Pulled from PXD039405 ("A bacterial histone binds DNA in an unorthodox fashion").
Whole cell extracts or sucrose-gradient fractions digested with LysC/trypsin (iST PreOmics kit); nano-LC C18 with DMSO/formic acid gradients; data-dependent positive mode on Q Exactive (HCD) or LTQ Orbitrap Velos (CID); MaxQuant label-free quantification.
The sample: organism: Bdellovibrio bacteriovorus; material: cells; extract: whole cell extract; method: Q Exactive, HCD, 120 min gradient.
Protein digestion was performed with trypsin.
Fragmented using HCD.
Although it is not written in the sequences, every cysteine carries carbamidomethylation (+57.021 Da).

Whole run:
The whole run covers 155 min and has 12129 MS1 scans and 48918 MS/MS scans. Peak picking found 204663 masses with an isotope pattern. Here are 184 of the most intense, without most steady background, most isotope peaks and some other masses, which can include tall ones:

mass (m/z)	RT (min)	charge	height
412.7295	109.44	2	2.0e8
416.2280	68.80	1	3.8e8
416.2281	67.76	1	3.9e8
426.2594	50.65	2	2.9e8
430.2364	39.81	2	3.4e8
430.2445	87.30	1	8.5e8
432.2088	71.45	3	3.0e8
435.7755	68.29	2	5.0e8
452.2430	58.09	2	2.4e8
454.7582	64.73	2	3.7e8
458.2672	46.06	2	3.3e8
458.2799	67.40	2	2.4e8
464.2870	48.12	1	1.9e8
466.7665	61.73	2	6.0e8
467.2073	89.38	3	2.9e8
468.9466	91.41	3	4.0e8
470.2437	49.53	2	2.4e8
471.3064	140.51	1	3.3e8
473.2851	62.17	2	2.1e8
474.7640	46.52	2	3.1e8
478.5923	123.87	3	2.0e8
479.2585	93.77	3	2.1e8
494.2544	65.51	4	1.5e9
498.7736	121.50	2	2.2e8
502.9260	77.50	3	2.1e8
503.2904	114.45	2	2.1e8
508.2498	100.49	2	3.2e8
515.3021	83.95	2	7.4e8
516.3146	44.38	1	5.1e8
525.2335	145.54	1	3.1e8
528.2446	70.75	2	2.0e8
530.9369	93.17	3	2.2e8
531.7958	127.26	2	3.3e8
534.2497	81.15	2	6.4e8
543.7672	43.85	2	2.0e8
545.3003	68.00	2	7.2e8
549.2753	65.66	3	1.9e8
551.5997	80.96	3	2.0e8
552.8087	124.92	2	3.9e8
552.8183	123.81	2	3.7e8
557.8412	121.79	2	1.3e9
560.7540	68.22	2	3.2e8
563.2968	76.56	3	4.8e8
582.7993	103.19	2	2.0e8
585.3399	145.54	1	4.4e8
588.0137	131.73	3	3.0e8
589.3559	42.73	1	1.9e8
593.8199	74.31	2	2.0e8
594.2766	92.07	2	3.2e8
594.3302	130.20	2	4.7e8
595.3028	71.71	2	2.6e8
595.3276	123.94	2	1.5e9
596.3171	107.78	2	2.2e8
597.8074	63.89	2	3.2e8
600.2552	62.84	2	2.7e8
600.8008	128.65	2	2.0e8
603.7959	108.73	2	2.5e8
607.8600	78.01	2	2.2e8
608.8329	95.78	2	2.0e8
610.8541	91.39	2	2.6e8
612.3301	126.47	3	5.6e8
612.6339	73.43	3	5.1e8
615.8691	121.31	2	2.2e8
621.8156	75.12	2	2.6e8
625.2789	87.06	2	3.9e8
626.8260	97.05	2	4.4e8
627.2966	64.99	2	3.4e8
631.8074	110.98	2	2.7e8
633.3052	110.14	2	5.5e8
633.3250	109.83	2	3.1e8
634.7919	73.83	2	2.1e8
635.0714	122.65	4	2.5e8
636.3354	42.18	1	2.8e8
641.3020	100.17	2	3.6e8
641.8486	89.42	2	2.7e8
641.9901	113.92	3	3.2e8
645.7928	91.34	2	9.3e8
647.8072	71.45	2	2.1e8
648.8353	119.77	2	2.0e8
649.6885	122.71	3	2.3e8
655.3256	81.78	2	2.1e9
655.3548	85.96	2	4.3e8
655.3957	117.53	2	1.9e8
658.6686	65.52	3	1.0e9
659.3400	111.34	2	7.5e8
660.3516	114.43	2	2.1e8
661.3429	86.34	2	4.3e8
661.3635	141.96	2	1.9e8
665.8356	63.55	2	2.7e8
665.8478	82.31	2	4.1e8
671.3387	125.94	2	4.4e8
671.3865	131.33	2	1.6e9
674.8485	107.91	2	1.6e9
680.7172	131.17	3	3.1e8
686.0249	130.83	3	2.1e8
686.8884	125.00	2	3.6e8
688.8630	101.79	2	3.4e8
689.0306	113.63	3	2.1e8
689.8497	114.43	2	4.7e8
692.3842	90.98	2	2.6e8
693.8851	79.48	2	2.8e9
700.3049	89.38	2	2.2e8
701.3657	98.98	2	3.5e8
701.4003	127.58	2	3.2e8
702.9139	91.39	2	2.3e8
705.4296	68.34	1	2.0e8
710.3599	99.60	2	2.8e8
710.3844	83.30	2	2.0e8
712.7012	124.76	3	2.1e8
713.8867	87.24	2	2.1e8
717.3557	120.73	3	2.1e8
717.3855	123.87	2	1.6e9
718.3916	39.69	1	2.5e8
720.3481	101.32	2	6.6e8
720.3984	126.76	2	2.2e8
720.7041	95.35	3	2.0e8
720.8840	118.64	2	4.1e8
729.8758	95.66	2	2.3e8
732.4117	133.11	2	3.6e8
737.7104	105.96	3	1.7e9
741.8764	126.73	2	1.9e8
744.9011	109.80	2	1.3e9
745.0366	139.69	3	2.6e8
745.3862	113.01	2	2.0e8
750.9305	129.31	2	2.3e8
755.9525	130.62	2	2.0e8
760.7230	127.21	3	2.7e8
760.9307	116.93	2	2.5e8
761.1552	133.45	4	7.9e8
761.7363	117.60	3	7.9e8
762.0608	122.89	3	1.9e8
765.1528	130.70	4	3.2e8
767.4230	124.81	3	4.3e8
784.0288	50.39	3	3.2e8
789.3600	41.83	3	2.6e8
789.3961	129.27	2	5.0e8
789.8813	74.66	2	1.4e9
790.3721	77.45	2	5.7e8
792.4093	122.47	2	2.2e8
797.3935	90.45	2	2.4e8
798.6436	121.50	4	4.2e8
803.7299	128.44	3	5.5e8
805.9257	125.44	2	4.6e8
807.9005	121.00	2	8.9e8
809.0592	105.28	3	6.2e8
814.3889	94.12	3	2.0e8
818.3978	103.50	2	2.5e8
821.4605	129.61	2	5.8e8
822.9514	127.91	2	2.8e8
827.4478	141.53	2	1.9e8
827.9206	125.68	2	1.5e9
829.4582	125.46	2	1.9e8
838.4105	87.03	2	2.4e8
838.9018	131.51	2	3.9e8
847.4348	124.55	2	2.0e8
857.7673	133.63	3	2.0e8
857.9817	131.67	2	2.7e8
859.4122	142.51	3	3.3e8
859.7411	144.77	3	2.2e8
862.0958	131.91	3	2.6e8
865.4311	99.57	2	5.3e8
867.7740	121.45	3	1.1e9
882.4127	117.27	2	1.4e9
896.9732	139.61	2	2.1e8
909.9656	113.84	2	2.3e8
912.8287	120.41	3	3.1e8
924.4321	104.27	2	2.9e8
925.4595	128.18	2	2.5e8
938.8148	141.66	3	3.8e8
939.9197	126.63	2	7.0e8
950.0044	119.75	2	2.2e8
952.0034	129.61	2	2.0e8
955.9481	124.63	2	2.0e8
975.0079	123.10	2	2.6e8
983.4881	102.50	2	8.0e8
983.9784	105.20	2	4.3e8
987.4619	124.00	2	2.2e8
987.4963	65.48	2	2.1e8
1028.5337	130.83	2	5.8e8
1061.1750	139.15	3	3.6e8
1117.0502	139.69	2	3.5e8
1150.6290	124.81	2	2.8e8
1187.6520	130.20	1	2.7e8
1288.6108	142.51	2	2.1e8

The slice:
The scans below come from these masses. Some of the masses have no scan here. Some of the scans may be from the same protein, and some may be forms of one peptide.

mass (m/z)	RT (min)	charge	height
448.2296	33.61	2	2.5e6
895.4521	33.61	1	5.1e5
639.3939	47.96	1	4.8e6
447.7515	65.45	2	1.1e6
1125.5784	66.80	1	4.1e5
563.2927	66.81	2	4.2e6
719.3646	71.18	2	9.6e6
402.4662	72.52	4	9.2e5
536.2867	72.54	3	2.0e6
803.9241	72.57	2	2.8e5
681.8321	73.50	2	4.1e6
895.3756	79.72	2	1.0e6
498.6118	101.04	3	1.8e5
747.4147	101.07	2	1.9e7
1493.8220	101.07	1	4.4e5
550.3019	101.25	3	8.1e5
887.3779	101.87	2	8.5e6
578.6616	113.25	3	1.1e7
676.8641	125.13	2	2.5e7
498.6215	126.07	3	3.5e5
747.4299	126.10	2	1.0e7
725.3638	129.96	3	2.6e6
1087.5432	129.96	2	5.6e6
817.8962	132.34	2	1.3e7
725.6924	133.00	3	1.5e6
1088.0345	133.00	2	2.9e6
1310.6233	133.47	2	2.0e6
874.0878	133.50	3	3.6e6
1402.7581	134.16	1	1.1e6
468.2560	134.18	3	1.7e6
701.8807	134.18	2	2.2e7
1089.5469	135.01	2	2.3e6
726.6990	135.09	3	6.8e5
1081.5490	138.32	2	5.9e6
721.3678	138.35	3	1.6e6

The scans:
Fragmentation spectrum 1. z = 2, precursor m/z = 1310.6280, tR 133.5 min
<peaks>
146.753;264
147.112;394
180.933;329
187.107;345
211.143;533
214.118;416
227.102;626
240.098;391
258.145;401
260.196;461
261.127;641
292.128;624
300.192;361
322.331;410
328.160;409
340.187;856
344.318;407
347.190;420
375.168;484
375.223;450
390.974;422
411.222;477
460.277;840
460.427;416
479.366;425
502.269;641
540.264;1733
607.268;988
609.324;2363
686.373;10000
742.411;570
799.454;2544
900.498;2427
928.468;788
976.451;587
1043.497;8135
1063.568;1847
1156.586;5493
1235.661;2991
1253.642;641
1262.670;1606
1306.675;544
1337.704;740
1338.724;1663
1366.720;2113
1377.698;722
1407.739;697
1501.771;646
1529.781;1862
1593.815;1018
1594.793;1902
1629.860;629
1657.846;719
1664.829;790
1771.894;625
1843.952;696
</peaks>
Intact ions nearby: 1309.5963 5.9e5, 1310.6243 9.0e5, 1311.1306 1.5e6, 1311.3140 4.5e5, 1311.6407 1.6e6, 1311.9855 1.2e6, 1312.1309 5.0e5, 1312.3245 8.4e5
First choice: SVEQYMFAAGEATPSIDTIYADIK 90%
Source protein: Universal stress protein (Bd3193, Q6MIG5)
Annotation: 1235.661 (y11+) | 609.324 (y5+) | 1593.815 (y15+) | 607.268 (b5+) | 1664.829 (y16+) | 1407.739 (y13+) | 260.196 (y2+) | 375.223 (y3+) | 147.112 (y1+) | 187.107 (b2+)

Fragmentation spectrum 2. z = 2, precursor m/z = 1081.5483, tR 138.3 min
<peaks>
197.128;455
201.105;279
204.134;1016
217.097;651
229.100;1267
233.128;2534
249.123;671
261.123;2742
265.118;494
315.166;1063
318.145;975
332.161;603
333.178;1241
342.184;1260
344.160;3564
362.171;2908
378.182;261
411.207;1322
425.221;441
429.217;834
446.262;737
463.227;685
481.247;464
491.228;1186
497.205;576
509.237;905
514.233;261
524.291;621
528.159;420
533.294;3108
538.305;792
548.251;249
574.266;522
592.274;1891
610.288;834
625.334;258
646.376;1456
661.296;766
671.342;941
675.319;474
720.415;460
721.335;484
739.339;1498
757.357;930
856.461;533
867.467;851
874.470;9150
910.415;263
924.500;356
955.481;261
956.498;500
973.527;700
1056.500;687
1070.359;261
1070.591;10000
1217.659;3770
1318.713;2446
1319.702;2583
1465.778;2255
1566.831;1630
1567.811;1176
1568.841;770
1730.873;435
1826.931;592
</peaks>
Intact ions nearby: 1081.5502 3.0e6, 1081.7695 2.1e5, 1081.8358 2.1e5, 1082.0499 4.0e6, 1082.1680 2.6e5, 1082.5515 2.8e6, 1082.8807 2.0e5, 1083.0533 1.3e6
First choice: FSTPYTFTFPVPMISIEGK 99%
Source protein: Lipoprotein (Bd3129, Q6MIM5)
Annotation: 1070.591 (y10+) | 874.470 (y8+) | 1217.659 (y11+) | 344.160 (internal-TPY-H2O) | 533.294 (y5+) | 362.171 (internal-TPY) | 261.123 (internal-PY) | 233.128 (internal-PY-CO) | 1318.713 (y12+) | 1465.778 (y13+) | 1566.831 (y14+) | 646.376 (y6+) | 229.100 (internal-PM) | 342.184 (internal-PMI) | 333.178 (y3+) | 315.166 (y3-H2O+) | 204.134 (y2+) | 318.145 (b3-H2O+) | 671.342 (internal-PMISIE) | 757.357 (internal-PYTFTF) | 509.237 (internal-PYTF) | 429.217 (internal-PMIS) | 610.288 (internal-PYTFT) | 538.305 (internal-PVPMI) | 446.262 (y4+) | 973.527 (y9+) | 249.123 (internal-TF) | 217.097 (b2-H2O+) | 332.161 (internal-MIS) | 1826.931 (y16+) | 856.461 (y8-H2O+) | 956.498 (y9-NH3+) | 265.118 (internal-YT) | 197.128 (internal-PV) | 425.221 (internal-PVPM) | 201.105 (internal-PM-CO) | 955.481 (y17-H2O++) | 625.334 (internal-PVPMIS)

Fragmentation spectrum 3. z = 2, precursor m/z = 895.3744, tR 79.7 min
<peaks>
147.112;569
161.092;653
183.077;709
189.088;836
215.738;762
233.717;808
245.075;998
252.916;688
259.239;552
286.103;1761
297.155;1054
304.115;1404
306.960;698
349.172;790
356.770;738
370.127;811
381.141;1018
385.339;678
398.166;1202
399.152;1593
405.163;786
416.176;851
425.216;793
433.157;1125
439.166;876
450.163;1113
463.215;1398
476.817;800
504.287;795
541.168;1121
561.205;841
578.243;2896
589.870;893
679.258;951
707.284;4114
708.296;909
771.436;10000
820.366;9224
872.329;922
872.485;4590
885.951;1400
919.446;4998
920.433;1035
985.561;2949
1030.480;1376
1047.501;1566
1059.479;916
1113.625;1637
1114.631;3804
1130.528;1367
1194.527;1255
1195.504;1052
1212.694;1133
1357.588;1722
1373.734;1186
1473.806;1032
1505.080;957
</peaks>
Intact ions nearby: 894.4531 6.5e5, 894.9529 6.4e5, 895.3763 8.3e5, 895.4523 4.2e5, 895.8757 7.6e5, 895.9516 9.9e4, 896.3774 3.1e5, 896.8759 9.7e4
First choice: TSDEYM(ox)QVLEDNSDK 99%
Source protein: Lipoprotein (Bd3129, Q6MIM5)
Annotation: 820.366 (y7+) | 919.446 (y8+) | 707.284 (y6+) | 578.243 (y5+) | 286.103 (b3-H2O+) | 1357.588 (y11+) | 1047.501 (y9+) | 304.115 (b3+) | 463.215 (y4+) | 1030.480 (y9-NH3+) | 1130.528 (y10-CH4SO+) | 1194.527 (y10+) | 433.157 (b4+) | 1195.504 (b10-NH3+) | 245.075 (internal-DE) | 679.258 (b6-CH4SO+) | 439.166 (internal-YM(ox)Q) | 561.205 (y5-NH3+) | 189.088 (b2+) | 349.172 (y3+) | 405.163 (a4+) | 161.092 (a2+) | 147.112 (y1+)
Probably co-isolated: QADTCVQLTPAQQLSK (2+), giving 416.176 (b4+) | 771.436 (y7+) | 872.485 (y8+) | 985.561 (y9+) | 1113.625 (y10+) | 1212.694 (y11+)

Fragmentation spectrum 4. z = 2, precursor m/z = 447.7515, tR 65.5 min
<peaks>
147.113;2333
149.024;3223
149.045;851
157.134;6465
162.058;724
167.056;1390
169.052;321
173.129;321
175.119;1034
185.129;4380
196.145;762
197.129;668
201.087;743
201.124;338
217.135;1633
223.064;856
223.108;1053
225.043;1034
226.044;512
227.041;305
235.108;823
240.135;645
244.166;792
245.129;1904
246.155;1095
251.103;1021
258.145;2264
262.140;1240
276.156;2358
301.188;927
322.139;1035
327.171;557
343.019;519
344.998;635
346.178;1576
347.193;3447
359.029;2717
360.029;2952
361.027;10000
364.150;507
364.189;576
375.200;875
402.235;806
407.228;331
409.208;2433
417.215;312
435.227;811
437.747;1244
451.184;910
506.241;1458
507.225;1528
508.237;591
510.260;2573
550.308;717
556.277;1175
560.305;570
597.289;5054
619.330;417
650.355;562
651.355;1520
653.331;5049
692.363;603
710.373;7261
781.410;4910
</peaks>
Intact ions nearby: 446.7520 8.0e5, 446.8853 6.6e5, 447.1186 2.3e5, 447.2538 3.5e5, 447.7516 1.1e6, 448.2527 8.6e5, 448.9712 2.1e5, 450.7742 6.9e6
First choice: LALSYAEK 99%
Source protein: Universal stress protein (Bd3193, Q6MIG5)
Annotation: 710.373 (y6+) | 157.134 (a2+) | 597.289 (y5+) | 781.410 (y7+) | 185.129 (b2+) | 347.193 (y3+) | 510.260 (y4+) | 276.156 (y2+) | 147.113 (y1+) | 258.145 (y2-H2O+) | 346.178 (internal-LSY-H2O) | 322.139 (internal-SYA) | 451.184 (internal-SYAE) | 435.227 (internal-ALSY) | 692.363 (y6-H2O+) | 364.189 (internal-LSY) | 364.150 (internal-YAE)

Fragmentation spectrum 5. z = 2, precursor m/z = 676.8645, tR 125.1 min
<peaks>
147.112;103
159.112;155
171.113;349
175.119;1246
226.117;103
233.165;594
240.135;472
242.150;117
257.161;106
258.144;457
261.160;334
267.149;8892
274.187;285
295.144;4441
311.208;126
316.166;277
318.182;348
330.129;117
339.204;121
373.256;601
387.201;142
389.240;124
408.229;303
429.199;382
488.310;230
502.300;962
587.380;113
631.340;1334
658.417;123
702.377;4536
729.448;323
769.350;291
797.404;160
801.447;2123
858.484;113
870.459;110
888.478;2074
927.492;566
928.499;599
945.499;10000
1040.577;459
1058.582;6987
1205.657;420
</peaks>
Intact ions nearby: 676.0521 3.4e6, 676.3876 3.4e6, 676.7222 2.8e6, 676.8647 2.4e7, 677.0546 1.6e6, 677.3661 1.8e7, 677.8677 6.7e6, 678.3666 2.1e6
First choice: FFLGSVAEEVVR 99%
Source protein: Universal stress protein (Bd3193, Q6MIG5)
Annotation: 945.499 (y9+) | 267.149 (a2+) | 1058.582 (y10+) | 702.377 (y6+) | 295.144 (b2+) | 801.447 (y7+) | 888.478 (y8+) | 631.340 (y5+) | 175.119 (y1+) | 502.300 (y4+) | 373.256 (y3+) | 928.499 (y9-H2O+ M+1) | 233.165 (internal-FL-CO) | 927.492 (y9-H2O+) | 240.135 (internal-LGS-H2O) | 1040.577 (y10-H2O+) | 258.144 (internal-LGS) | 1205.657 (y11+) | 429.199 (internal-VAEE) | 171.113 (internal-LG) | 318.182 (internal-FLG) | 261.160 (internal-FL) | 408.229 (b3+) | 274.187 (y2+) | 330.129 (internal-AEE) | 257.161 (y2-NH3+)

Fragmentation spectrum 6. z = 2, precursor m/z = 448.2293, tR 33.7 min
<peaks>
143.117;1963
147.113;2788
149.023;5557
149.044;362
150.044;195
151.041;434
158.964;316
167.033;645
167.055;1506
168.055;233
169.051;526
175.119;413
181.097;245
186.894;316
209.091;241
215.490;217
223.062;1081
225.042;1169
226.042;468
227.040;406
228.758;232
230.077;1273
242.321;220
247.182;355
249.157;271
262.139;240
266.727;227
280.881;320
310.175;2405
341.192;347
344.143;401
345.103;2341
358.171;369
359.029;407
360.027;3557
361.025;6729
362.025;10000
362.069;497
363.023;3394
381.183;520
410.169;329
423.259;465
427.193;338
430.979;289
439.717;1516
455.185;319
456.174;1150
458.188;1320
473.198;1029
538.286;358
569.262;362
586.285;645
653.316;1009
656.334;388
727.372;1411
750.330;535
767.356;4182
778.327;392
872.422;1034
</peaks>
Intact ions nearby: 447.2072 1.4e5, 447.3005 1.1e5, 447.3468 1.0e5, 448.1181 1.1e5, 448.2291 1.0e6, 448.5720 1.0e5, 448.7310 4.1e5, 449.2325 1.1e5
First choice: KNDDLYK 99%
Source protein: Lipoprotein (Bd3129, Q6MIM5)
Annotation: 767.356 (y6+) | 147.113 (y1+) | 310.175 (y2+) | 345.103 (internal-NDD) | 439.717 (precursor-NH3++) | 458.188 (internal-NDDL) | 456.174 (b4-NH3+) | 473.198 (b4+) | 653.316 (y5+) | 586.285 (b5+) | 750.330 (y6-NH3+) | 423.259 (y3+) | 344.143 (internal-DDL) | 358.171 (b3+) | 538.286 (y4+) | 455.185 (b4-H2O+)

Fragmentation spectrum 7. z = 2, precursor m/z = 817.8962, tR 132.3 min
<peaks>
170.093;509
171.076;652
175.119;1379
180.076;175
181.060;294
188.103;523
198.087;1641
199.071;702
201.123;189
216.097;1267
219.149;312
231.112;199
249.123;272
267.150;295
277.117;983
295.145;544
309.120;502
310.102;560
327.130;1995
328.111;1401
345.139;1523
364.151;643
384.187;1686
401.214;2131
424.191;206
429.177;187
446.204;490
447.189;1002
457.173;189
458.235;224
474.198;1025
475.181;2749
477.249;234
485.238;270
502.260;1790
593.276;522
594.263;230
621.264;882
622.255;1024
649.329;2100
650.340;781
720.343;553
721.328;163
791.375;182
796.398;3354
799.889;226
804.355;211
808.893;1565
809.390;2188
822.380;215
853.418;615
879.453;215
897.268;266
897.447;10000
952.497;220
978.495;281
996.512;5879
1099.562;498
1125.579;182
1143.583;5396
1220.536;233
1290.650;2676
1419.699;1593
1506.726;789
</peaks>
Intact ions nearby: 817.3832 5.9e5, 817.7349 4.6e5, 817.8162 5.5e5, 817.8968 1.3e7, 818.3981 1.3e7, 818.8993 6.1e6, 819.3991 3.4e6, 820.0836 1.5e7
First choice: QSEFFVTFFTPER 99%
Source protein: Lipoprotein (Bd3129, Q6MIM5)
Annotation: 897.447 (y7+) | 996.512 (y8+) | 1143.583 (y9+) | 796.398 (y6+) | 475.181 (b4-NH3+) | 1290.650 (y10+) | 809.390 (precursor-H2O++ M+1) | 401.214 (y3+) | 649.329 (y5+) | 327.130 (b3-H2O+) | 502.260 (y4+) | 384.187 (y3-NH3+) | 198.087 (b2-H2O+) | 1419.699 (y11+) | 808.893 (precursor-H2O++) | 345.139 (b3+) | 328.111 (b3-NH3+) | 175.119 (y1+) | 216.097 (b2+) | 474.198 (b4-H2O+) | 622.255 (b5-NH3+) | 277.117 (internal-EF) | 621.264 (b5-H2O+) | 1506.726 (y12+) | 199.071 (b2-NH3+) | 364.151 (internal-SEF) | 295.145 (internal-FF) | 188.103 (a2+) | 267.150 (internal-FF-CO) | 978.495 (y8-H2O+) | 249.123 (internal-TF) | 485.238 (y4-NH3+) | 231.112 (internal-TF-H2O) | 201.123 (internal-VT) | 1125.579 (y9-H2O+)

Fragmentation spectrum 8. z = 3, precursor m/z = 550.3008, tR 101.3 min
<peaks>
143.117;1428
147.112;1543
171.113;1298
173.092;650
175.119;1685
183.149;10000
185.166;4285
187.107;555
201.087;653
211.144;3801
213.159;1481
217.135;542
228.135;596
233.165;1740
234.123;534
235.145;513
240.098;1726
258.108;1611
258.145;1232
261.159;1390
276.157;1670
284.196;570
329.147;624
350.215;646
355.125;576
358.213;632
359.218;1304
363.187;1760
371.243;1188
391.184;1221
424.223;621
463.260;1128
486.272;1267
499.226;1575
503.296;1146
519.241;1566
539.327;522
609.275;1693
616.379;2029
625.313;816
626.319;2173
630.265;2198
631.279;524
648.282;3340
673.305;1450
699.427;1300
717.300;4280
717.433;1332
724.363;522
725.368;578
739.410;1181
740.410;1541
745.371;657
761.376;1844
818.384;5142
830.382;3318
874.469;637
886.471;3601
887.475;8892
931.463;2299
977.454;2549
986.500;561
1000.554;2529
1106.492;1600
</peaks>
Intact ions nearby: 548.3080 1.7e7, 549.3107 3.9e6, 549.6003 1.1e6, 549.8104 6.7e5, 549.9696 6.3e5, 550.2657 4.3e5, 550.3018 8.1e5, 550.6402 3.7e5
First choice: unknown

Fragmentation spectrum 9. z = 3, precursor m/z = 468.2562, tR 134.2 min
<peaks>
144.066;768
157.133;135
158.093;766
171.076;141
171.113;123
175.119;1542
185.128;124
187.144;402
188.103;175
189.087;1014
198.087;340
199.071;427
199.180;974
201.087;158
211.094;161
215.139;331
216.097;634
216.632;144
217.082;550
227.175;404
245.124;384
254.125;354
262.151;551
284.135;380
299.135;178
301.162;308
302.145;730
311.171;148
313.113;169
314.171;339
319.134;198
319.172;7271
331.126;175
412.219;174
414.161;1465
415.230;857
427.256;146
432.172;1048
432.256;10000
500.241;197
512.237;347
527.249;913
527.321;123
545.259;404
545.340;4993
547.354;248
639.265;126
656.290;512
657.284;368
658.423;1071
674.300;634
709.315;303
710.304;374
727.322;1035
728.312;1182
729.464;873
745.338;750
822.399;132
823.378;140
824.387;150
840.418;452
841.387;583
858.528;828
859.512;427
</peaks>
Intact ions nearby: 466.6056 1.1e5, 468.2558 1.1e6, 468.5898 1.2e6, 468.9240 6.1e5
First choice: DTNTIEALILGSR 99%
Source protein: Universal stress protein (Bd3193, Q6MIG5)
Annotation: 432.256 (y4+) | 319.172 (y3+) | 545.340 (y5+) | 175.119 (y1+) | 414.161 (b4-H2O+) | 728.312 (b7-NH3+) | 658.423 (y6+) | 432.172 (b4+) | 727.322 (b7-H2O+) | 189.087 (a2+) | 199.180 (internal-LI-CO) | 527.249 (b5-H2O+) | 729.464 (y7+) | 415.230 (y4-NH3+) | 158.093 (y1-NH3+) | 745.338 (b7+) | 302.145 (y3-NH3+) | 216.097 (internal-TN) | 674.300 (b6+) | 841.387 (b8-NH3+) | 262.151 (y2+) | 217.082 (b2+) | 656.290 (b6-H2O+) | 840.418 (b8-H2O+) | 199.071 (b2-H2O+) | 227.175 (internal-LI) | 545.259 (b5+) | 187.144 (internal-TI-CO) | 245.124 (y2-NH3+) | 198.087 (internal-TN-H2O) | 314.171 (internal-IEA) | 215.139 (internal-TI) | 301.162 (y3-H2O+) | 331.126 (b3+) | 188.103 (internal-TN-CO) | 313.113 (b3-H2O+) | 201.087 (internal-EA) | 427.256 (internal-IEAL) | 216.632 (y4++) | 157.133 (internal-AL-CO) | 185.128 (internal-AL) | 171.113 (internal-LG)

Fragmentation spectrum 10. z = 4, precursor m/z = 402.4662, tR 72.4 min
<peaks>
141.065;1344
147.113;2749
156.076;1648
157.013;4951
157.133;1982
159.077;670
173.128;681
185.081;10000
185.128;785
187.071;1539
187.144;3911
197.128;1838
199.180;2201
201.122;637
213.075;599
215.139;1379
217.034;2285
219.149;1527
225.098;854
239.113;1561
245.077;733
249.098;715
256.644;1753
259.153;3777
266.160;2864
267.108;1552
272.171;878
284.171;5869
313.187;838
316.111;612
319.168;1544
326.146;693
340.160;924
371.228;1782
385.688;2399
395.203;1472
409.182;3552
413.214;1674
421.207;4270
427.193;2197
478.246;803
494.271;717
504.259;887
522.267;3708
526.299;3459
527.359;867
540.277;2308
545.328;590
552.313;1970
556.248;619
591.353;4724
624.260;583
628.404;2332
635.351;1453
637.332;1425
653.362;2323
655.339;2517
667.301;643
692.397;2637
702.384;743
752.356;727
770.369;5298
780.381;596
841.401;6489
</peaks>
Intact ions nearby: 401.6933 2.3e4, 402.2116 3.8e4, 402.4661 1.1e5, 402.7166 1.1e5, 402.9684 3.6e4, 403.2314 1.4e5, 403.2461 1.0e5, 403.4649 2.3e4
First choice: TTHSLLIADELEHK 99%
Source protein: Universal stress protein (Bd3193, Q6MIG5)
Annotation: 841.401 (y7+) | 284.171 (y2+) | 770.369 (y6+) | 421.207 (y7++) | 522.267 (b5-H2O+) | 409.182 (b4-H2O+) | 526.299 (y4+) | 266.160 (y2-H2O+) | 147.113 (y1+) | 655.339 (y5+) | 385.688 (y6++) | 653.362 (b6+) | 540.277 (b5+) | 427.193 (b4+) | 157.133 (internal-IA-CO) | 413.214 (y3+) | 239.113 (internal-TH) | 267.108 (internal-EH) | 319.168 (y5-H2O++) | 187.071 (internal-AD) | 395.203 (y3-H2O+) | 635.351 (b6-H2O+) | 637.332 (y5-H2O+) | 340.160 (b3+) | 225.098 (internal-HS) | 185.128 (internal-IA) | 245.077 (internal-DE) | 752.356 (y6-H2O+) | 249.098 (internal-EH-H2O) | 326.146 (internal-THS) | 173.128 (internal-SL-CO) | 159.077 (internal-AD-CO) | 201.122 (internal-SL) | 316.111 (internal-ADE)

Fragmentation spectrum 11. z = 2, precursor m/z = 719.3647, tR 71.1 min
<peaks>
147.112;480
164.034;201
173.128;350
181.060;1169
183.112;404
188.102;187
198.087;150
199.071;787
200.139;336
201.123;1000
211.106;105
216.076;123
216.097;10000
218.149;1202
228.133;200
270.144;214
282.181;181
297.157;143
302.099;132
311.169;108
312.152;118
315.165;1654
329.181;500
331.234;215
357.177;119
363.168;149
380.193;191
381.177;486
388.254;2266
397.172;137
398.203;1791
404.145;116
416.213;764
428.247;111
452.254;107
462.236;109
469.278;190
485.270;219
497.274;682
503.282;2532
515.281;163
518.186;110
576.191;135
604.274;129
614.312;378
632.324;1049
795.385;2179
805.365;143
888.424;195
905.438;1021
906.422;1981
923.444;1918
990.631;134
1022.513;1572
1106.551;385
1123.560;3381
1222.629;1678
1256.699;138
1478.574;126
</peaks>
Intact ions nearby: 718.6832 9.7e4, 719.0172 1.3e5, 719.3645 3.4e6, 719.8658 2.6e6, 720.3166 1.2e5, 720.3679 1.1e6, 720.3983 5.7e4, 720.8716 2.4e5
First choice: not identified

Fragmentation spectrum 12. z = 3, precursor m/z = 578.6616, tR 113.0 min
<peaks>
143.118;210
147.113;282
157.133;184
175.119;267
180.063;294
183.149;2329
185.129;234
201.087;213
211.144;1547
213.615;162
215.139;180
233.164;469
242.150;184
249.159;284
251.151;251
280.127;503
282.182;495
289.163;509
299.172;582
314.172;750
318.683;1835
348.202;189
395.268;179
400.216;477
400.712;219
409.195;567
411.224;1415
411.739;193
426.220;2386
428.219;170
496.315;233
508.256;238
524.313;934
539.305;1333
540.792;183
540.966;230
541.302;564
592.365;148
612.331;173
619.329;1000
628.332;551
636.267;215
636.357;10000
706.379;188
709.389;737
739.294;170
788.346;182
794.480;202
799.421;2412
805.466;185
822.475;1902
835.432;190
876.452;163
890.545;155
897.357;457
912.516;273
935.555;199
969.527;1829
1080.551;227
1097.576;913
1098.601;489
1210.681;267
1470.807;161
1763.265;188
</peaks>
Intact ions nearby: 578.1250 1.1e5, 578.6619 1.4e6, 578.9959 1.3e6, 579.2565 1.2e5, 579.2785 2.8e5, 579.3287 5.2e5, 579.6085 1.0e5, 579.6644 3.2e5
First choice: LPLAEIQGLYPIHNR 99%
Source protein: Lipoprotein (Bd3129, Q6MIM5)
Annotation: 636.357 (y5+) | 799.421 (y6+) | 426.220 (y3+) | 183.149 (a2+) | 822.475 (b8+) | 318.683 (y5++) | 969.527 (y8+) | 211.144 (b2+) | 411.224 (internal-PLAE) | 539.305 (y4+) | 619.329 (y5-NH3+) | 524.313 (b5+) | 1097.576 (y9+) | 314.172 (internal-LAE) | 299.172 (internal-IQG) | 409.195 (y3-NH3+) | 289.163 (y2+) | 282.182 (internal-PLA) | 400.216 (y6++) | 912.516 (y7+) | 175.119 (y1+) | 1210.681 (y10+) | 251.151 (internal-IH) | 185.129 (internal-LA) | 496.315 (a5+) | 540.966 (y14+++) | 1080.551 (y9-NH3+) | 201.087 (internal-AE) | 794.480 (a8+) | 935.555 (b9+) | 348.202 (internal-PIH) | 157.133 (internal-LA-CO) | 242.150 (internal-IQ) | 540.792 (y9-NH3++) | 395.268 (b4+) | 213.615 (y3++)

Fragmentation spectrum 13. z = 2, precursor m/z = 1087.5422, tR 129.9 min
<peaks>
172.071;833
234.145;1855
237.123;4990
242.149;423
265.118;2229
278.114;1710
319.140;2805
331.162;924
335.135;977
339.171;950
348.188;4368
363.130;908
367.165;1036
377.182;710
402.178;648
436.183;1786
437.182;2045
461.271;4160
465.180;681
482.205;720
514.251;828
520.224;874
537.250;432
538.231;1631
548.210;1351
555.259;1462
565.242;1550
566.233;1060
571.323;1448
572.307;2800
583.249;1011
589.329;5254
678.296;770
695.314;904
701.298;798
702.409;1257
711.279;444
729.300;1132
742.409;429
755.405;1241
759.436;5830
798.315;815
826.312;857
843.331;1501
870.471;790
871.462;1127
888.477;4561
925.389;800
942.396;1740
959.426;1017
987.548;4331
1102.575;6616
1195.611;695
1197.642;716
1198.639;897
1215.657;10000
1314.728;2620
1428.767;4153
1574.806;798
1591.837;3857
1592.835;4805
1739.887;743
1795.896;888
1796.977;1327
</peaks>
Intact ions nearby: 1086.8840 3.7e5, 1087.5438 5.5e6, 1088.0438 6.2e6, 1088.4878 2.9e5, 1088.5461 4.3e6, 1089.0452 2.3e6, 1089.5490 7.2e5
First choice: TYNGFYNVLDVEGIQLNSK 99%
Source protein: Lipoprotein (Bd3129, Q6MIM5)
Annotation: 1215.657 (y11+) | 1102.575 (y10+) | 759.436 (y7+) | 589.329 (y5+) | 237.123 (a2+) | 1592.835 (y14+ M+1) | 888.477 (y8+) | 348.188 (y3+) | 987.548 (y9+) | 461.271 (y4+) | 1428.767 (y13+) | 1591.837 (y14+) | 319.140 (internal-NGF) | 572.307 (y5-NH3+) | 1314.728 (y12+) | 265.118 (b2+) | 234.145 (y2+) | 436.183 (b4+) | 942.396 (b8-NH3+) | 278.114 (internal-YN) | 565.242 (b5-H2O+) | 843.331 (b7-NH3+) | 555.259 (a5+) | 571.323 (y5-H2O+) | 702.409 (y6+) | 959.426 (b8+) | 583.249 (b5+) | 335.135 (internal-YNG) | 331.162 (y3-NH3+) | 1198.639 (y11-NH3+) | 172.071 (internal-NG) | 1574.806 (y14-NH3+) | 870.471 (y8-H2O+) | 482.205 (internal-YNGF) | 1197.642 (y11-H2O+) | 377.182 (internal-YNV) | 742.409 (y7-NH3+) | 242.149 (internal-IQ)

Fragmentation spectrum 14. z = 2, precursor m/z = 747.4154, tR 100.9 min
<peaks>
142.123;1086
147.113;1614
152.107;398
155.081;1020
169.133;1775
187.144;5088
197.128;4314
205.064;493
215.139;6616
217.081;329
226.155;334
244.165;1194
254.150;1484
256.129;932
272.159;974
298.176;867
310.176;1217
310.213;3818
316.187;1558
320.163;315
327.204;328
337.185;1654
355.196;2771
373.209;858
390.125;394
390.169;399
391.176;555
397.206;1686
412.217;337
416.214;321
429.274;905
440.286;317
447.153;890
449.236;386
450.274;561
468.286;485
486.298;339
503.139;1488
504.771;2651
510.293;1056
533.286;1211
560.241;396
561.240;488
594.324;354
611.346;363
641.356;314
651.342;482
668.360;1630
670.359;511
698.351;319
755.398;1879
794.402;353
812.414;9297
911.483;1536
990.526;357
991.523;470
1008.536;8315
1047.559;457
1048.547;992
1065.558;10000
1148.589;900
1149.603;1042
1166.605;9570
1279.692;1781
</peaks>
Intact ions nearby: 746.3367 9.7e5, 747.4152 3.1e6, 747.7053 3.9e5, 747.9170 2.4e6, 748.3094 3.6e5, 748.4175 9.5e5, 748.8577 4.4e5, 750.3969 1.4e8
First choice: LTITGPVGSGTLSYK 99%
Source protein: Lipoprotein (Bd3129, Q6MIM5)
Annotation: 1065.558 (y11+) | 1166.605 (y12+) | 812.414 (y8+) | 1008.536 (y10+) | 215.139 (b2+) | 187.144 (a2+) | 197.128 (b2-H2O+) | 310.213 (b3-H2O+) | 355.196 (internal-TGPV) | 504.771 (y10++) | 755.398 (y7+) | 1279.692 (y13+) | 397.206 (y3+) | 668.360 (y6+) | 147.113 (y1+) | 316.187 (internal-TIT) | 911.483 (y9+) | 254.150 (internal-GPV) | 310.176 (y2+) | 533.286 (y11++) | 510.293 (y4+) | 155.081 (internal-GP) | 272.159 (internal-ITG) | 256.129 (internal-TGP) | 429.274 (b4+) | 1148.589 (y12-H2O+) | 298.176 (internal-TIT-H2O) | 373.209 (internal-TITG) | 468.286 (b5-H2O+) | 651.342 (y6-NH3+) | 1047.559 (y11-H2O+) | 611.346 (y5+) | 990.526 (y10-H2O+) | 794.402 (y8-H2O+) | 486.298 (b5+)

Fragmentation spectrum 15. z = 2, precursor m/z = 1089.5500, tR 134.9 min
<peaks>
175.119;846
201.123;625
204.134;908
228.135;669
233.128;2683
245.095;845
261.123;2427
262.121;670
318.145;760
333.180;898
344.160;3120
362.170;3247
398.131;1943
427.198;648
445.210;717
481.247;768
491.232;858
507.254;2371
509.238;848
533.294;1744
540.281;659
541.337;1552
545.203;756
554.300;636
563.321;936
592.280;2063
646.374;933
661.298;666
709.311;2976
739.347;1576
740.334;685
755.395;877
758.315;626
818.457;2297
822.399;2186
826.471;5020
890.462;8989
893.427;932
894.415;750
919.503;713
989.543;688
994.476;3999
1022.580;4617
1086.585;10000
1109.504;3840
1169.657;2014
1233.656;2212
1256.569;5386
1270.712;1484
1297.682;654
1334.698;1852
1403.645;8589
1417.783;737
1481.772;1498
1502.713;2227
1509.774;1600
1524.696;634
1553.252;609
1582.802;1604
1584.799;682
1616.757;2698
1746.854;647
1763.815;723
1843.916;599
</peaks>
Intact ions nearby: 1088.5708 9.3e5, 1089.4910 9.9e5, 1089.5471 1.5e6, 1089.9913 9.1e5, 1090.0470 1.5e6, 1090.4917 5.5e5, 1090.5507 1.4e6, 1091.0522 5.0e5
Against scan 2, the neutral mass is about 16.00 Da heavier. The peaks in common include scan 2's y2+, y3+, y5+ and y6+. Shifted by that mass: scan 2's y8+ to 890.462, y9+ to 989.543, y10+ to 1086.585, y11+ to 1233.656, y12+ to 1334.698.
First choice: FSTPYTFTFPVPM(ox)ISIEGK 99%
Source protein: Lipoprotein (Bd3129, Q6MIM5)
Annotation: 1086.585 (y10+) | 890.462 (y8+) | 826.471 (y8-CH4SO+) | 1022.580 (y10-CH4SO+) | 362.170 (internal-TPY) | 344.160 (internal-TPY-H2O) | 1233.656 (y11+) | 1169.657 (y11-CH4SO+) | 1334.698 (y12+) | 533.294 (y5+) | 1582.802 (y14+) | 1481.772 (y13+) | 646.374 (y6+) | 204.134 (y2+) | 333.180 (y3+) | 509.238 (internal-PYTF) | 318.145 (b3-H2O+) | 445.210 (internal-PM(ox)IS) | 989.543 (y9+) | 554.300 (internal-PVPM(ox)I)

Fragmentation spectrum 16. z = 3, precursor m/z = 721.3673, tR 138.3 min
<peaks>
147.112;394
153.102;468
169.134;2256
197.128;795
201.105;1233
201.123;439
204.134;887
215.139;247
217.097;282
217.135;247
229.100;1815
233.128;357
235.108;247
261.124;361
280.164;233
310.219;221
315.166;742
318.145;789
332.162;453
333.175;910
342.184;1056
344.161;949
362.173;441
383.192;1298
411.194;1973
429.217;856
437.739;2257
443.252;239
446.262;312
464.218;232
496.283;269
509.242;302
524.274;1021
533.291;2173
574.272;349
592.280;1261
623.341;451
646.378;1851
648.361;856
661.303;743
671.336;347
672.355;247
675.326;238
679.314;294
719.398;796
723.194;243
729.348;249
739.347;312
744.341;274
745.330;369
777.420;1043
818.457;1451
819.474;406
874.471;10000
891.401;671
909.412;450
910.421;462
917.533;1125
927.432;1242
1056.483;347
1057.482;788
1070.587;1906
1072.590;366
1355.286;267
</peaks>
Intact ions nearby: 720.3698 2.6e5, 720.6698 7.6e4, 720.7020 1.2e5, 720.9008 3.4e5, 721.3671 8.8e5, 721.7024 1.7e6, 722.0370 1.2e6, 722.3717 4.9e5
Same neutral mass as scan 2, in a different charge state and at about the same time. The peaks in common include that scan's y2+, y3+, y4+, y5+, y6+, y8+ and y10+.
First choice: FSTPYTFTFPVPMISIEGK 99%
Source protein: Lipoprotein (Bd3129, Q6MIM5)
Annotation: 874.471 (y8+) | 437.739 (y8++) | 169.134 (internal-PV-CO) | 533.291 (y5+) | 1070.587 (y10+) | 646.378 (y6+) | 229.100 (internal-PM) | 927.432 (b8-H2O+) | 201.105 (internal-PM-CO) | 342.184 (internal-PMI) | 777.420 (y7+) | 344.161 (internal-TPY-H2O) | 333.175 (y3+) | 204.134 (y2+) | 429.217 (internal-PMIS) | 197.128 (internal-PV) | 318.145 (b3-H2O+) | 315.166 (y3-H2O+) | 332.162 (internal-MIS) | 362.173 (internal-TPY) | 201.123 (internal-IS) | 147.112 (y1+) | 261.124 (internal-PY) | 233.128 (internal-PY-CO) | 446.262 (y4+) | 509.242 (internal-PYTF) | 679.314 (b6-H2O+) | 217.097 (b2-H2O+) | 235.108 (b2+) | 443.252 (internal-ISIE)

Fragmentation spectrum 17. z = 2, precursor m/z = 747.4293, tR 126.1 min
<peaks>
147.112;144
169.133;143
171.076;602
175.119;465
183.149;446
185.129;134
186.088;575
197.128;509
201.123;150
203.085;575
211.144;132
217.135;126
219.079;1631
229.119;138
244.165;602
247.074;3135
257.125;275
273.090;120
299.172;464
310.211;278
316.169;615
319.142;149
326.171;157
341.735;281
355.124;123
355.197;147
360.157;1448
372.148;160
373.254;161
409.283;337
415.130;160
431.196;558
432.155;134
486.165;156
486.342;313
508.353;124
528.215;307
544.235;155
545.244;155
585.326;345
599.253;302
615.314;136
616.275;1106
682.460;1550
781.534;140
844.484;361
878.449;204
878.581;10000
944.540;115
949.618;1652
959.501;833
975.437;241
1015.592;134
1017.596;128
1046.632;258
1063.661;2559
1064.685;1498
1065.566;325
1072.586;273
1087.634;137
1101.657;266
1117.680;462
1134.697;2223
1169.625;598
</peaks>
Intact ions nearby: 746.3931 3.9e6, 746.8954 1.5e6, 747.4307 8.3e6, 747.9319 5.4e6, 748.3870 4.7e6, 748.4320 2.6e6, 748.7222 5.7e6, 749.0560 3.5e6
First choice: DMIANAPVPVIVVR 99%
Source protein: Universal stress protein (Bd3193, Q6MIG5)
Annotation: 878.581 (y8+) | 247.074 (b2+) | 1063.661 (y10+) | 1134.697 (y11+) | 949.618 (y9+) | 219.079 (a2+) | 682.460 (y6+) | 360.157 (b3+) | 616.275 (b6+) | 316.169 (internal-MIA) | 186.088 (internal-AN) | 431.196 (b4+) | 197.128 (internal-PV) | 175.119 (y1+) | 299.172 (internal-IAN) | 1117.680 (y11-NH3+) | 409.283 (internal-VPVI) | 486.342 (y4+) | 528.215 (b5-NH3+) | 599.253 (b6-NH3+) | 310.211 (internal-PVI) | 257.125 (internal-ANA) | 1046.632 (y10-NH3+) | 373.254 (y3+) | 169.133 (internal-PV-CO) | 781.534 (y7+) | 185.129 (internal-IA)
Probably co-isolated: FGNLEVEGEVPLDGTVTLEPK (3+), giving 147.112 (y1+) | 244.165 (y2+) | 319.142 (b3+) | 959.501 (y9+) | 975.437 (b9+) | 1072.586 (y10+)

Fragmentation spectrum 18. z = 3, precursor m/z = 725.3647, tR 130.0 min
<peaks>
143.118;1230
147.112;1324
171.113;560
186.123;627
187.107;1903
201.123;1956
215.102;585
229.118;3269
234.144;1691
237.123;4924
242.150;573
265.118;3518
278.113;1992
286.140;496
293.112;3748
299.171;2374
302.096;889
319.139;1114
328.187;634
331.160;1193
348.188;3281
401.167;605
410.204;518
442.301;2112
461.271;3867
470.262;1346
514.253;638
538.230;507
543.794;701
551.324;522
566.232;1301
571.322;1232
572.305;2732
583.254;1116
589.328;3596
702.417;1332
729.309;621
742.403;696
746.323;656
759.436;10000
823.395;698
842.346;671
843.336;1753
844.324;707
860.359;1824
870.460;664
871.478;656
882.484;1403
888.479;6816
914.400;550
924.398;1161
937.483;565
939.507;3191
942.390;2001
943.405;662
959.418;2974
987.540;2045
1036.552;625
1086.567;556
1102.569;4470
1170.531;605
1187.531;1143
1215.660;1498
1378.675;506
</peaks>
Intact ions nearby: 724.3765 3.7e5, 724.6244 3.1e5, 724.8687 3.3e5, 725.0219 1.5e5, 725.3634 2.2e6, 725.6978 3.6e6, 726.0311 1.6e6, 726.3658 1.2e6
Same neutral mass as scan 13, at another charge and at about the same time. Recurring here: that scan's y4+, y5+, y6+, y7+, y8+, y9+, y10+ and y11+.
First choice: TYNGFYNVLDVEGIQLNSK 99%
Source protein: Lipoprotein (Bd3129, Q6MIM5)
Annotation: 759.436 (y7+) | 888.479 (y8+) | 237.123 (a2+) | 1102.569 (y10+) | 461.271 (y4+) | 589.328 (y5+) | 265.118 (b2+) | 348.188 (y3+) | 229.118 (internal-LD) | 959.418 (b8+) | 572.305 (y5-NH3+) | 299.171 (internal-GIQ) | 987.540 (y9+) | 942.390 (b8-NH3+) | 278.113 (internal-YN) | 201.123 (internal-LD-CO) | 187.107 (internal-DV-CO) | 860.359 (b7+) | 843.336 (b7-NH3+) | 234.144 (y2+) | 1215.660 (y11+) | 702.417 (y6+) | 147.112 (y1+) | 566.232 (b5-NH3+) | 571.322 (y5-H2O+) | 143.118 (internal-GI-CO) | 331.160 (y3-NH3+) | 1187.531 (b10+) | 583.254 (b5+) | 319.139 (internal-NGF) | 742.403 (y7-NH3+) | 842.346 (b7-H2O+) | 870.460 (y8-H2O+) | 746.323 (b6+) | 328.187 (internal-VLD) | 1170.531 (b10-NH3+) | 401.167 (internal-DVEG) | 215.102 (internal-DV) | 242.150 (internal-IQ) | 171.113 (internal-GI) | 286.140 (internal-VEG)

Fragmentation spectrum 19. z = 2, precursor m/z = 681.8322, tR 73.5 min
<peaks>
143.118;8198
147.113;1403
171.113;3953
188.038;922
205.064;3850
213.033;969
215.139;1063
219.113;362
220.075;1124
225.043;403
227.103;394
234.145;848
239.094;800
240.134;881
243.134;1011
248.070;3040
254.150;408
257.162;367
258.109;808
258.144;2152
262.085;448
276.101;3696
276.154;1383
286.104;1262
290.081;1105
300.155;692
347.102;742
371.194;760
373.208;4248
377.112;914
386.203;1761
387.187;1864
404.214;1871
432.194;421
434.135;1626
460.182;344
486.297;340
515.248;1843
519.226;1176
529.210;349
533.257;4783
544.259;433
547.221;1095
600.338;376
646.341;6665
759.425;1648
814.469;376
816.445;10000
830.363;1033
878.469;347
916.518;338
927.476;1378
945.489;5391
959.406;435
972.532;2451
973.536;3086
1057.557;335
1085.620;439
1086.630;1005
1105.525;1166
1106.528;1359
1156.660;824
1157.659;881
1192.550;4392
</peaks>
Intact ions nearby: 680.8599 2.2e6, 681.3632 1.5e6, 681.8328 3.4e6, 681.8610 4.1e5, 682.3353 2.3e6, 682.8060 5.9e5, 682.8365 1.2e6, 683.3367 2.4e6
First choice: GISCEGIIEQEK 99%
Source protein: Universal stress protein (Bd3193, Q6MIG5)
Annotation: 816.445 (y7+) | 143.118 (a2+) | 646.341 (y5+) | 945.489 (y8+) | 533.257 (y4+) | 1192.550 (y10+) | 171.113 (b2+) | 248.070 (internal-SC) | 258.144 (b3+) | 404.214 (y3+) | 387.187 (y3-NH3+) | 515.248 (y4-H2O+) | 386.203 (y3-H2O+) | 759.425 (y6+) | 434.135 (internal-SCEG) | 147.113 (y1+) | 276.154 (y2+) | 927.476 (y8-H2O+) | 1106.528 (y9+ M+1) | 519.226 (a5+) | 1105.525 (y9+) | 220.075 (internal-SC-CO) | 290.081 (internal-CE) | 547.221 (b5+) | 215.139 (internal-IE-CO) | 243.134 (internal-IE) | 377.112 (internal-SCE) | 240.134 (b3-H2O+) | 258.109 (internal-EQ) | 371.194 (internal-IEQ) | 347.102 (internal-CEG) | 300.155 (internal-EGI) | 262.085 (internal-CE-CO) | 544.259 (y9-H2O++) | 529.210 (b5-H2O+) | 460.182 (internal-CEGI)
Probably co-isolated: GM(ox)ALGVTQTLPEK (2+), giving 205.064 (b2+) | 276.101 (b3+) | 373.208 (y3+) | 972.532 (y9+) | 1085.620 (y10+) | 1156.660 (y11+)

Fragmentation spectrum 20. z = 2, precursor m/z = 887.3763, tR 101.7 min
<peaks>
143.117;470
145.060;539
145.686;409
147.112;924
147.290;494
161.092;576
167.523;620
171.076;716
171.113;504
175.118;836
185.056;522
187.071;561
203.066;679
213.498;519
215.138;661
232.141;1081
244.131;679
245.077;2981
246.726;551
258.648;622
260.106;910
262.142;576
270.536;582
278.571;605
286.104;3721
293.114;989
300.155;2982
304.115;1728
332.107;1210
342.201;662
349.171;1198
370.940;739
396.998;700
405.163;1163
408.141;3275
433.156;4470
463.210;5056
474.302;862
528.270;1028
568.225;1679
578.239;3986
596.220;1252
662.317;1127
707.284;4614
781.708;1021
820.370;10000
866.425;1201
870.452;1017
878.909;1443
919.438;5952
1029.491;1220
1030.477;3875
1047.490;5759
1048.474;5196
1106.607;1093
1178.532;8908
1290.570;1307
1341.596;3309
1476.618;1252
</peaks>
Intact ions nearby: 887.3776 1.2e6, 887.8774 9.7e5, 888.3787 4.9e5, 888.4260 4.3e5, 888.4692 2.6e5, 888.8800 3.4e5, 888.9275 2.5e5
Compared with scan 3, this peptide measures about 16.00 Da lighter. Recurring here: that scan's y1+, y3+, y4+, y5+, y6+, y7+, y8+ and y9+. Moved by the same mass: scan 3's y10+ to 1178.532, y11+ to 1341.596.
First choice: TSDEYMQVLEDNSDK 99%
Source protein: Lipoprotein (Bd3129, Q6MIM5)
Annotation: 820.370 (y7+) | 1178.532 (y10+) | 919.438 (y8+) | 1047.490 (y9+) | 463.210 (y4+) | 707.284 (y6+) | 433.156 (b4+) | 578.239 (y5+) | 1030.477 (y9-NH3+) | 286.104 (b3-H2O+) | 1341.596 (y11+) | 408.141 (internal-DEY) | 245.077 (internal-DE) | 304.115 (b3+) | 568.225 (a5+) | 596.220 (b5+) | 1029.491 (y9-H2O+) | 332.107 (internal-SDE) | 349.171 (y3+) | 405.163 (a4+) | 293.114 (internal-EY) | 147.112 (y1+) | 260.106 (internal-MQ) | 171.076 (b2-H2O+) | 203.066 (internal-SD) | 244.131 (y2-H2O+) | 342.201 (internal-VLE) | 161.092 (a2+) | 262.142 (y2+) | 185.056 (internal-SD-H2O)

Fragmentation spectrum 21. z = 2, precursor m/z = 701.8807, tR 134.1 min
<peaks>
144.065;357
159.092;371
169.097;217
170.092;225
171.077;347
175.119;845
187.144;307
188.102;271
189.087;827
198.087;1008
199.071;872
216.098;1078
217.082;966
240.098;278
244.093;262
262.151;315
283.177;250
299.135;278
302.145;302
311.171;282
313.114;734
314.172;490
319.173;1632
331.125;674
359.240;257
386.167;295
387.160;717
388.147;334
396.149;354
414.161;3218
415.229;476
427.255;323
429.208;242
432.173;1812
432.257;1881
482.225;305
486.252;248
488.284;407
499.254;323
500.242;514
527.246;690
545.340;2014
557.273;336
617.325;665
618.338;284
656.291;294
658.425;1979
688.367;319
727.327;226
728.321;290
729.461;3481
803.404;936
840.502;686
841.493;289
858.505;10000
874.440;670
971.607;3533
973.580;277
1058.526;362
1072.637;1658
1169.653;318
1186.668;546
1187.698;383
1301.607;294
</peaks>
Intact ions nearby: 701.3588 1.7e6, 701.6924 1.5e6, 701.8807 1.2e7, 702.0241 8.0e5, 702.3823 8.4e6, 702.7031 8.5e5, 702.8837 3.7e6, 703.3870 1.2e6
Same neutral mass as scan 9, in a different charge state and at about the same time. Recurring here: scan 9's b4+, y1+, y2+, y3+, y4+, y5+, y6+ and y7+.
First choice: DTNTIEALILGSR 99%
Source protein: Universal stress protein (Bd3193, Q6MIG5)
Annotation: 858.505 (y8+) | 729.461 (y7+) | 414.161 (b4-H2O+) | 545.340 (y5+) | 658.425 (y6+) | 432.257 (y4+) | 432.173 (b4+) | 1072.637 (y10+) | 319.173 (y3+) | 216.098 (internal-TN) | 198.087 (internal-TN-H2O) | 217.082 (b2+) | 199.071 (b2-H2O+) | 175.119 (y1+) | 189.087 (a2+) | 313.114 (b3-H2O+) | 527.246 (b5-H2O+) | 331.125 (b3+) | 314.172 (internal-IEA) | 415.229 (y4-NH3+) | 427.255 (internal-IEAL) | 1169.653 (y11-NH3+) | 262.151 (y2+) | 302.145 (y3-NH3+) | 656.291 (b6-H2O+) | 188.102 (internal-TN-CO) | 727.327 (b7-H2O+)

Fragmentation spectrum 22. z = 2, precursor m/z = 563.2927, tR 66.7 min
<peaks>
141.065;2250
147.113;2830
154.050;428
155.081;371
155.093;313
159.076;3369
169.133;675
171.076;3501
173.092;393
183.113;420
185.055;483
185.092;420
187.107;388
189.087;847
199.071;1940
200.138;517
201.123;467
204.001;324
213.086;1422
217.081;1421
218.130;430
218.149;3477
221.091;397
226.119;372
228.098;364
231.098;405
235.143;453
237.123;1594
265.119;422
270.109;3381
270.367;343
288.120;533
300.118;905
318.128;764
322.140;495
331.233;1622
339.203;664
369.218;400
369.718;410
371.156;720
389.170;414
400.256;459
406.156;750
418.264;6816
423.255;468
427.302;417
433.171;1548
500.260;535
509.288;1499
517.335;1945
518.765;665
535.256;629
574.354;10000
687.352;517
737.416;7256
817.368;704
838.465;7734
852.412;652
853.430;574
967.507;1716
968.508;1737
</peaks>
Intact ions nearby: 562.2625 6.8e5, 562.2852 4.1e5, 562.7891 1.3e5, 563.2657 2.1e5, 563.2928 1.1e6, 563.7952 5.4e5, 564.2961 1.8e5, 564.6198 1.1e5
First choice: ASETYGVSLAK 99%
Source protein: Universal stress protein (Bd3193, Q6MIG5)
Annotation: 574.354 (y6+) | 838.465 (y8+) | 737.416 (y7+) | 418.264 (y4+) | 218.149 (y2+) | 270.109 (b3-H2O+) | 159.076 (b2+) | 147.113 (y1+) | 141.065 (b2-H2O+) | 517.335 (y5+) | 199.071 (internal-SE-H2O) | 968.508 (y9+ M+1) | 967.507 (y9+) | 331.233 (y3+) | 237.123 (internal-TY-CO) | 213.086 (internal-ET-H2O) | 217.081 (internal-SE) | 300.118 (internal-SET-H2O) | 189.087 (internal-SE-CO) | 318.128 (internal-SET) | 371.156 (b4-H2O+) | 518.765 (y10-H2O++) | 288.120 (b3+) | 200.138 (y2-H2O+) | 322.140 (internal-TYG) | 201.123 (y2-NH3+) | 400.256 (y4-H2O+) | 265.119 (internal-TY) | 389.170 (b4+) | 231.098 (internal-ET) | 369.218 (y7++) | 221.091 (internal-YG) | 187.107 (internal-VS)

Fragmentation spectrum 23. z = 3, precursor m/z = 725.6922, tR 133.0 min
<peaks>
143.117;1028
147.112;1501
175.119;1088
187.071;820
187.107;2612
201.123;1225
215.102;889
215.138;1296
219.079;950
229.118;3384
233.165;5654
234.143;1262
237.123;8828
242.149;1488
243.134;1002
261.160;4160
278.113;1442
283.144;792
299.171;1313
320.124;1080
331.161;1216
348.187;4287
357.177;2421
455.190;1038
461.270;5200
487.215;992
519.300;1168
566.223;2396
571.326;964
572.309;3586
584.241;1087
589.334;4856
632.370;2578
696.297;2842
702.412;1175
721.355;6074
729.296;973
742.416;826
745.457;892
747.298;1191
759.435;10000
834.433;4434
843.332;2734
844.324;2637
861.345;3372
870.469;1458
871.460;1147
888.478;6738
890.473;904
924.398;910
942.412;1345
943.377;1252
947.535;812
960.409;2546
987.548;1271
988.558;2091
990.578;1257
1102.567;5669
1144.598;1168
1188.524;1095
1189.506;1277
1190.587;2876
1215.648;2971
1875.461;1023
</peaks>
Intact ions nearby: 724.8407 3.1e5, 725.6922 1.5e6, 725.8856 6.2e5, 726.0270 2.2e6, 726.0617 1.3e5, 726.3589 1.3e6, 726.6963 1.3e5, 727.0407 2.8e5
Compared with scan 18, this peptide measures about 0.98 Da heavier. Recurring here: that scan's y4+, y5+, y6+, y7+, y8+, y9+, y10+ and y11+. Moved by the same mass: that scan's b5+ to 584.241, b6+ to 747.298, b7+ to 861.345, b8+ to 960.409, b10+ to 1188.524.
First choice: TYN(deam)GFYNVLDVEGIQLNSK 90%
Source protein: Lipoprotein (Bd3129, Q6MIM5)
Annotation: 759.435 (y7+) | 237.123 (a2+) | 888.478 (y8+) | 1102.567 (y10+) | 461.270 (y4+) | 589.334 (y5+) | 348.187 (y3+) | 572.309 (y5-NH3+) | 229.118 (internal-LD) | 861.345 (b7+) | 1215.648 (y11+) | 843.332 (b7-H2O+) | 844.324 (b7-NH3+) | 187.107 (internal-DV-CO) | 960.409 (b8+) | 566.223 (b5-H2O+) | 147.112 (y1+) | 242.149 (internal-IQ) | 870.469 (y8-H2O+) | 278.113 (internal-YN) | 299.171 (internal-GIQ) | 987.548 (y9+) | 234.143 (y2+) | 943.377 (b8-NH3+) | 201.123 (internal-LD-CO) | 331.161 (y3-NH3+) | 747.298 (b6+) | 702.412 (y6+) | 871.460 (y8-NH3+) | 1188.524 (b10+) | 584.241 (b5+) | 320.124 (internal-N(deam)GF) | 729.296 (b6-H2O+) | 571.326 (y5-H2O+) | 215.102 (internal-DV) | 742.416 (y7-NH3+) | 187.071 (internal-EG)

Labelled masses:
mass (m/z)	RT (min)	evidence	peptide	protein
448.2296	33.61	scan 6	KNDDLYK	Lipoprotein (Q6MIM5)
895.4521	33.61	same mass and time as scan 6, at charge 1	KNDDLYK	Lipoprotein (Q6MIM5)
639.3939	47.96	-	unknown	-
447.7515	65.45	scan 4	LALSYAEK	Universal stress protein (Q6MIG5)
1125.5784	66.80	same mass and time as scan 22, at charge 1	ASETYGVSLAK	Universal stress protein (Q6MIG5)
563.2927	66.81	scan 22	ASETYGVSLAK	Universal stress protein (Q6MIG5)
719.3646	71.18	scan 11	unknown	-
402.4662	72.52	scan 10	TTHSLLIADELEHK	Universal stress protein (Q6MIG5)
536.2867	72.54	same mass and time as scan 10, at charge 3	TTHSLLIADELEHK	Universal stress protein (Q6MIG5)
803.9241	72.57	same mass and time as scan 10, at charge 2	TTHSLLIADELEHK	Universal stress protein (Q6MIG5)
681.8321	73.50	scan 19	GISCEGIIEQEK	Universal stress protein (Q6MIG5)
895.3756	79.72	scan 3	TSDEYM(ox)QVLEDNSDK	Lipoprotein (Q6MIM5)
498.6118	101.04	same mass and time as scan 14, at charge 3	LTITGPVGSGTLSYK	Lipoprotein (Q6MIM5)
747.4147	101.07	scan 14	LTITGPVGSGTLSYK	Lipoprotein (Q6MIM5)
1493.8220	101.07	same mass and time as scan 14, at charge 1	LTITGPVGSGTLSYK	Lipoprotein (Q6MIM5)
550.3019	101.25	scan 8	unknown	-
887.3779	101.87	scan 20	TSDEYMQVLEDNSDK	Lipoprotein (Q6MIM5)
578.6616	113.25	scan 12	LPLAEIQGLYPIHNR	Lipoprotein (Q6MIM5)
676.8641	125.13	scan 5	FFLGSVAEEVVR	Universal stress protein (Q6MIG5)
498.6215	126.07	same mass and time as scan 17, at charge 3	DMIANAPVPVIVVR	Universal stress protein (Q6MIG5)
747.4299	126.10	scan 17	DMIANAPVPVIVVR	Universal stress protein (Q6MIG5)
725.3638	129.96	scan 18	TYNGFYNVLDVEGIQLNSK	Lipoprotein (Q6MIM5)
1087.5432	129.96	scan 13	TYNGFYNVLDVEGIQLNSK	Lipoprotein (Q6MIM5)
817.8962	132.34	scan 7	QSEFFVTFFTPER	Lipoprotein (Q6MIM5)
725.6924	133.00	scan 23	TYN(deam)GFYNVLDVEGIQLNSK	Lipoprotein (Q6MIM5)
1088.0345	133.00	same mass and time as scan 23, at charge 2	TYN(deam)GFYNVLDVEGIQLNSK	Lipoprotein (Q6MIM5)
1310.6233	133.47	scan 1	SVEQYMFAAGEATPSIDTIYADIK	Universal stress protein (Q6MIG5)
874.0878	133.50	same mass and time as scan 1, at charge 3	SVEQYMFAAGEATPSIDTIYADIK	Universal stress protein (Q6MIG5)
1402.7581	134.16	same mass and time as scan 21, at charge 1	DTNTIEALILGSR	Universal stress protein (Q6MIG5)
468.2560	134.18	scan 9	DTNTIEALILGSR	Universal stress protein (Q6MIG5)
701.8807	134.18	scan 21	DTNTIEALILGSR	Universal stress protein (Q6MIG5)
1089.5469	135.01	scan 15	FSTPYTFTFPVPM(ox)ISIEGK	Lipoprotein (Q6MIM5)
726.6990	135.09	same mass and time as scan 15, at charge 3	FSTPYTFTFPVPM(ox)ISIEGK	Lipoprotein (Q6MIM5)
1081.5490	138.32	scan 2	FSTPYTFTFPVPMISIEGK	Lipoprotein (Q6MIM5)
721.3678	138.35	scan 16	FSTPYTFTFPVPMISIEGK	Lipoprotein (Q6MIM5)

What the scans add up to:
- Scans 1, 4, 5, 9, 10, 17, 19, 21 and 22: 8 peptides of Universal stress protein (Bd3193, Q6MIG5). These scans cover residues 2-15, 56-63, 104-116, 124-135, 175-185, 203-226, 244-255 and 294-307 of its 308 residues.
- Scans 2, 3, 6, 7, 12, 13, 14, 15, 16, 18, 20 and 23: 7 peptides of Lipoprotein (Bd3129, Q6MIM5). These scans cover residues 31-45, 48-66, 100-119, 144-177 and 181-195 of its 198 residues.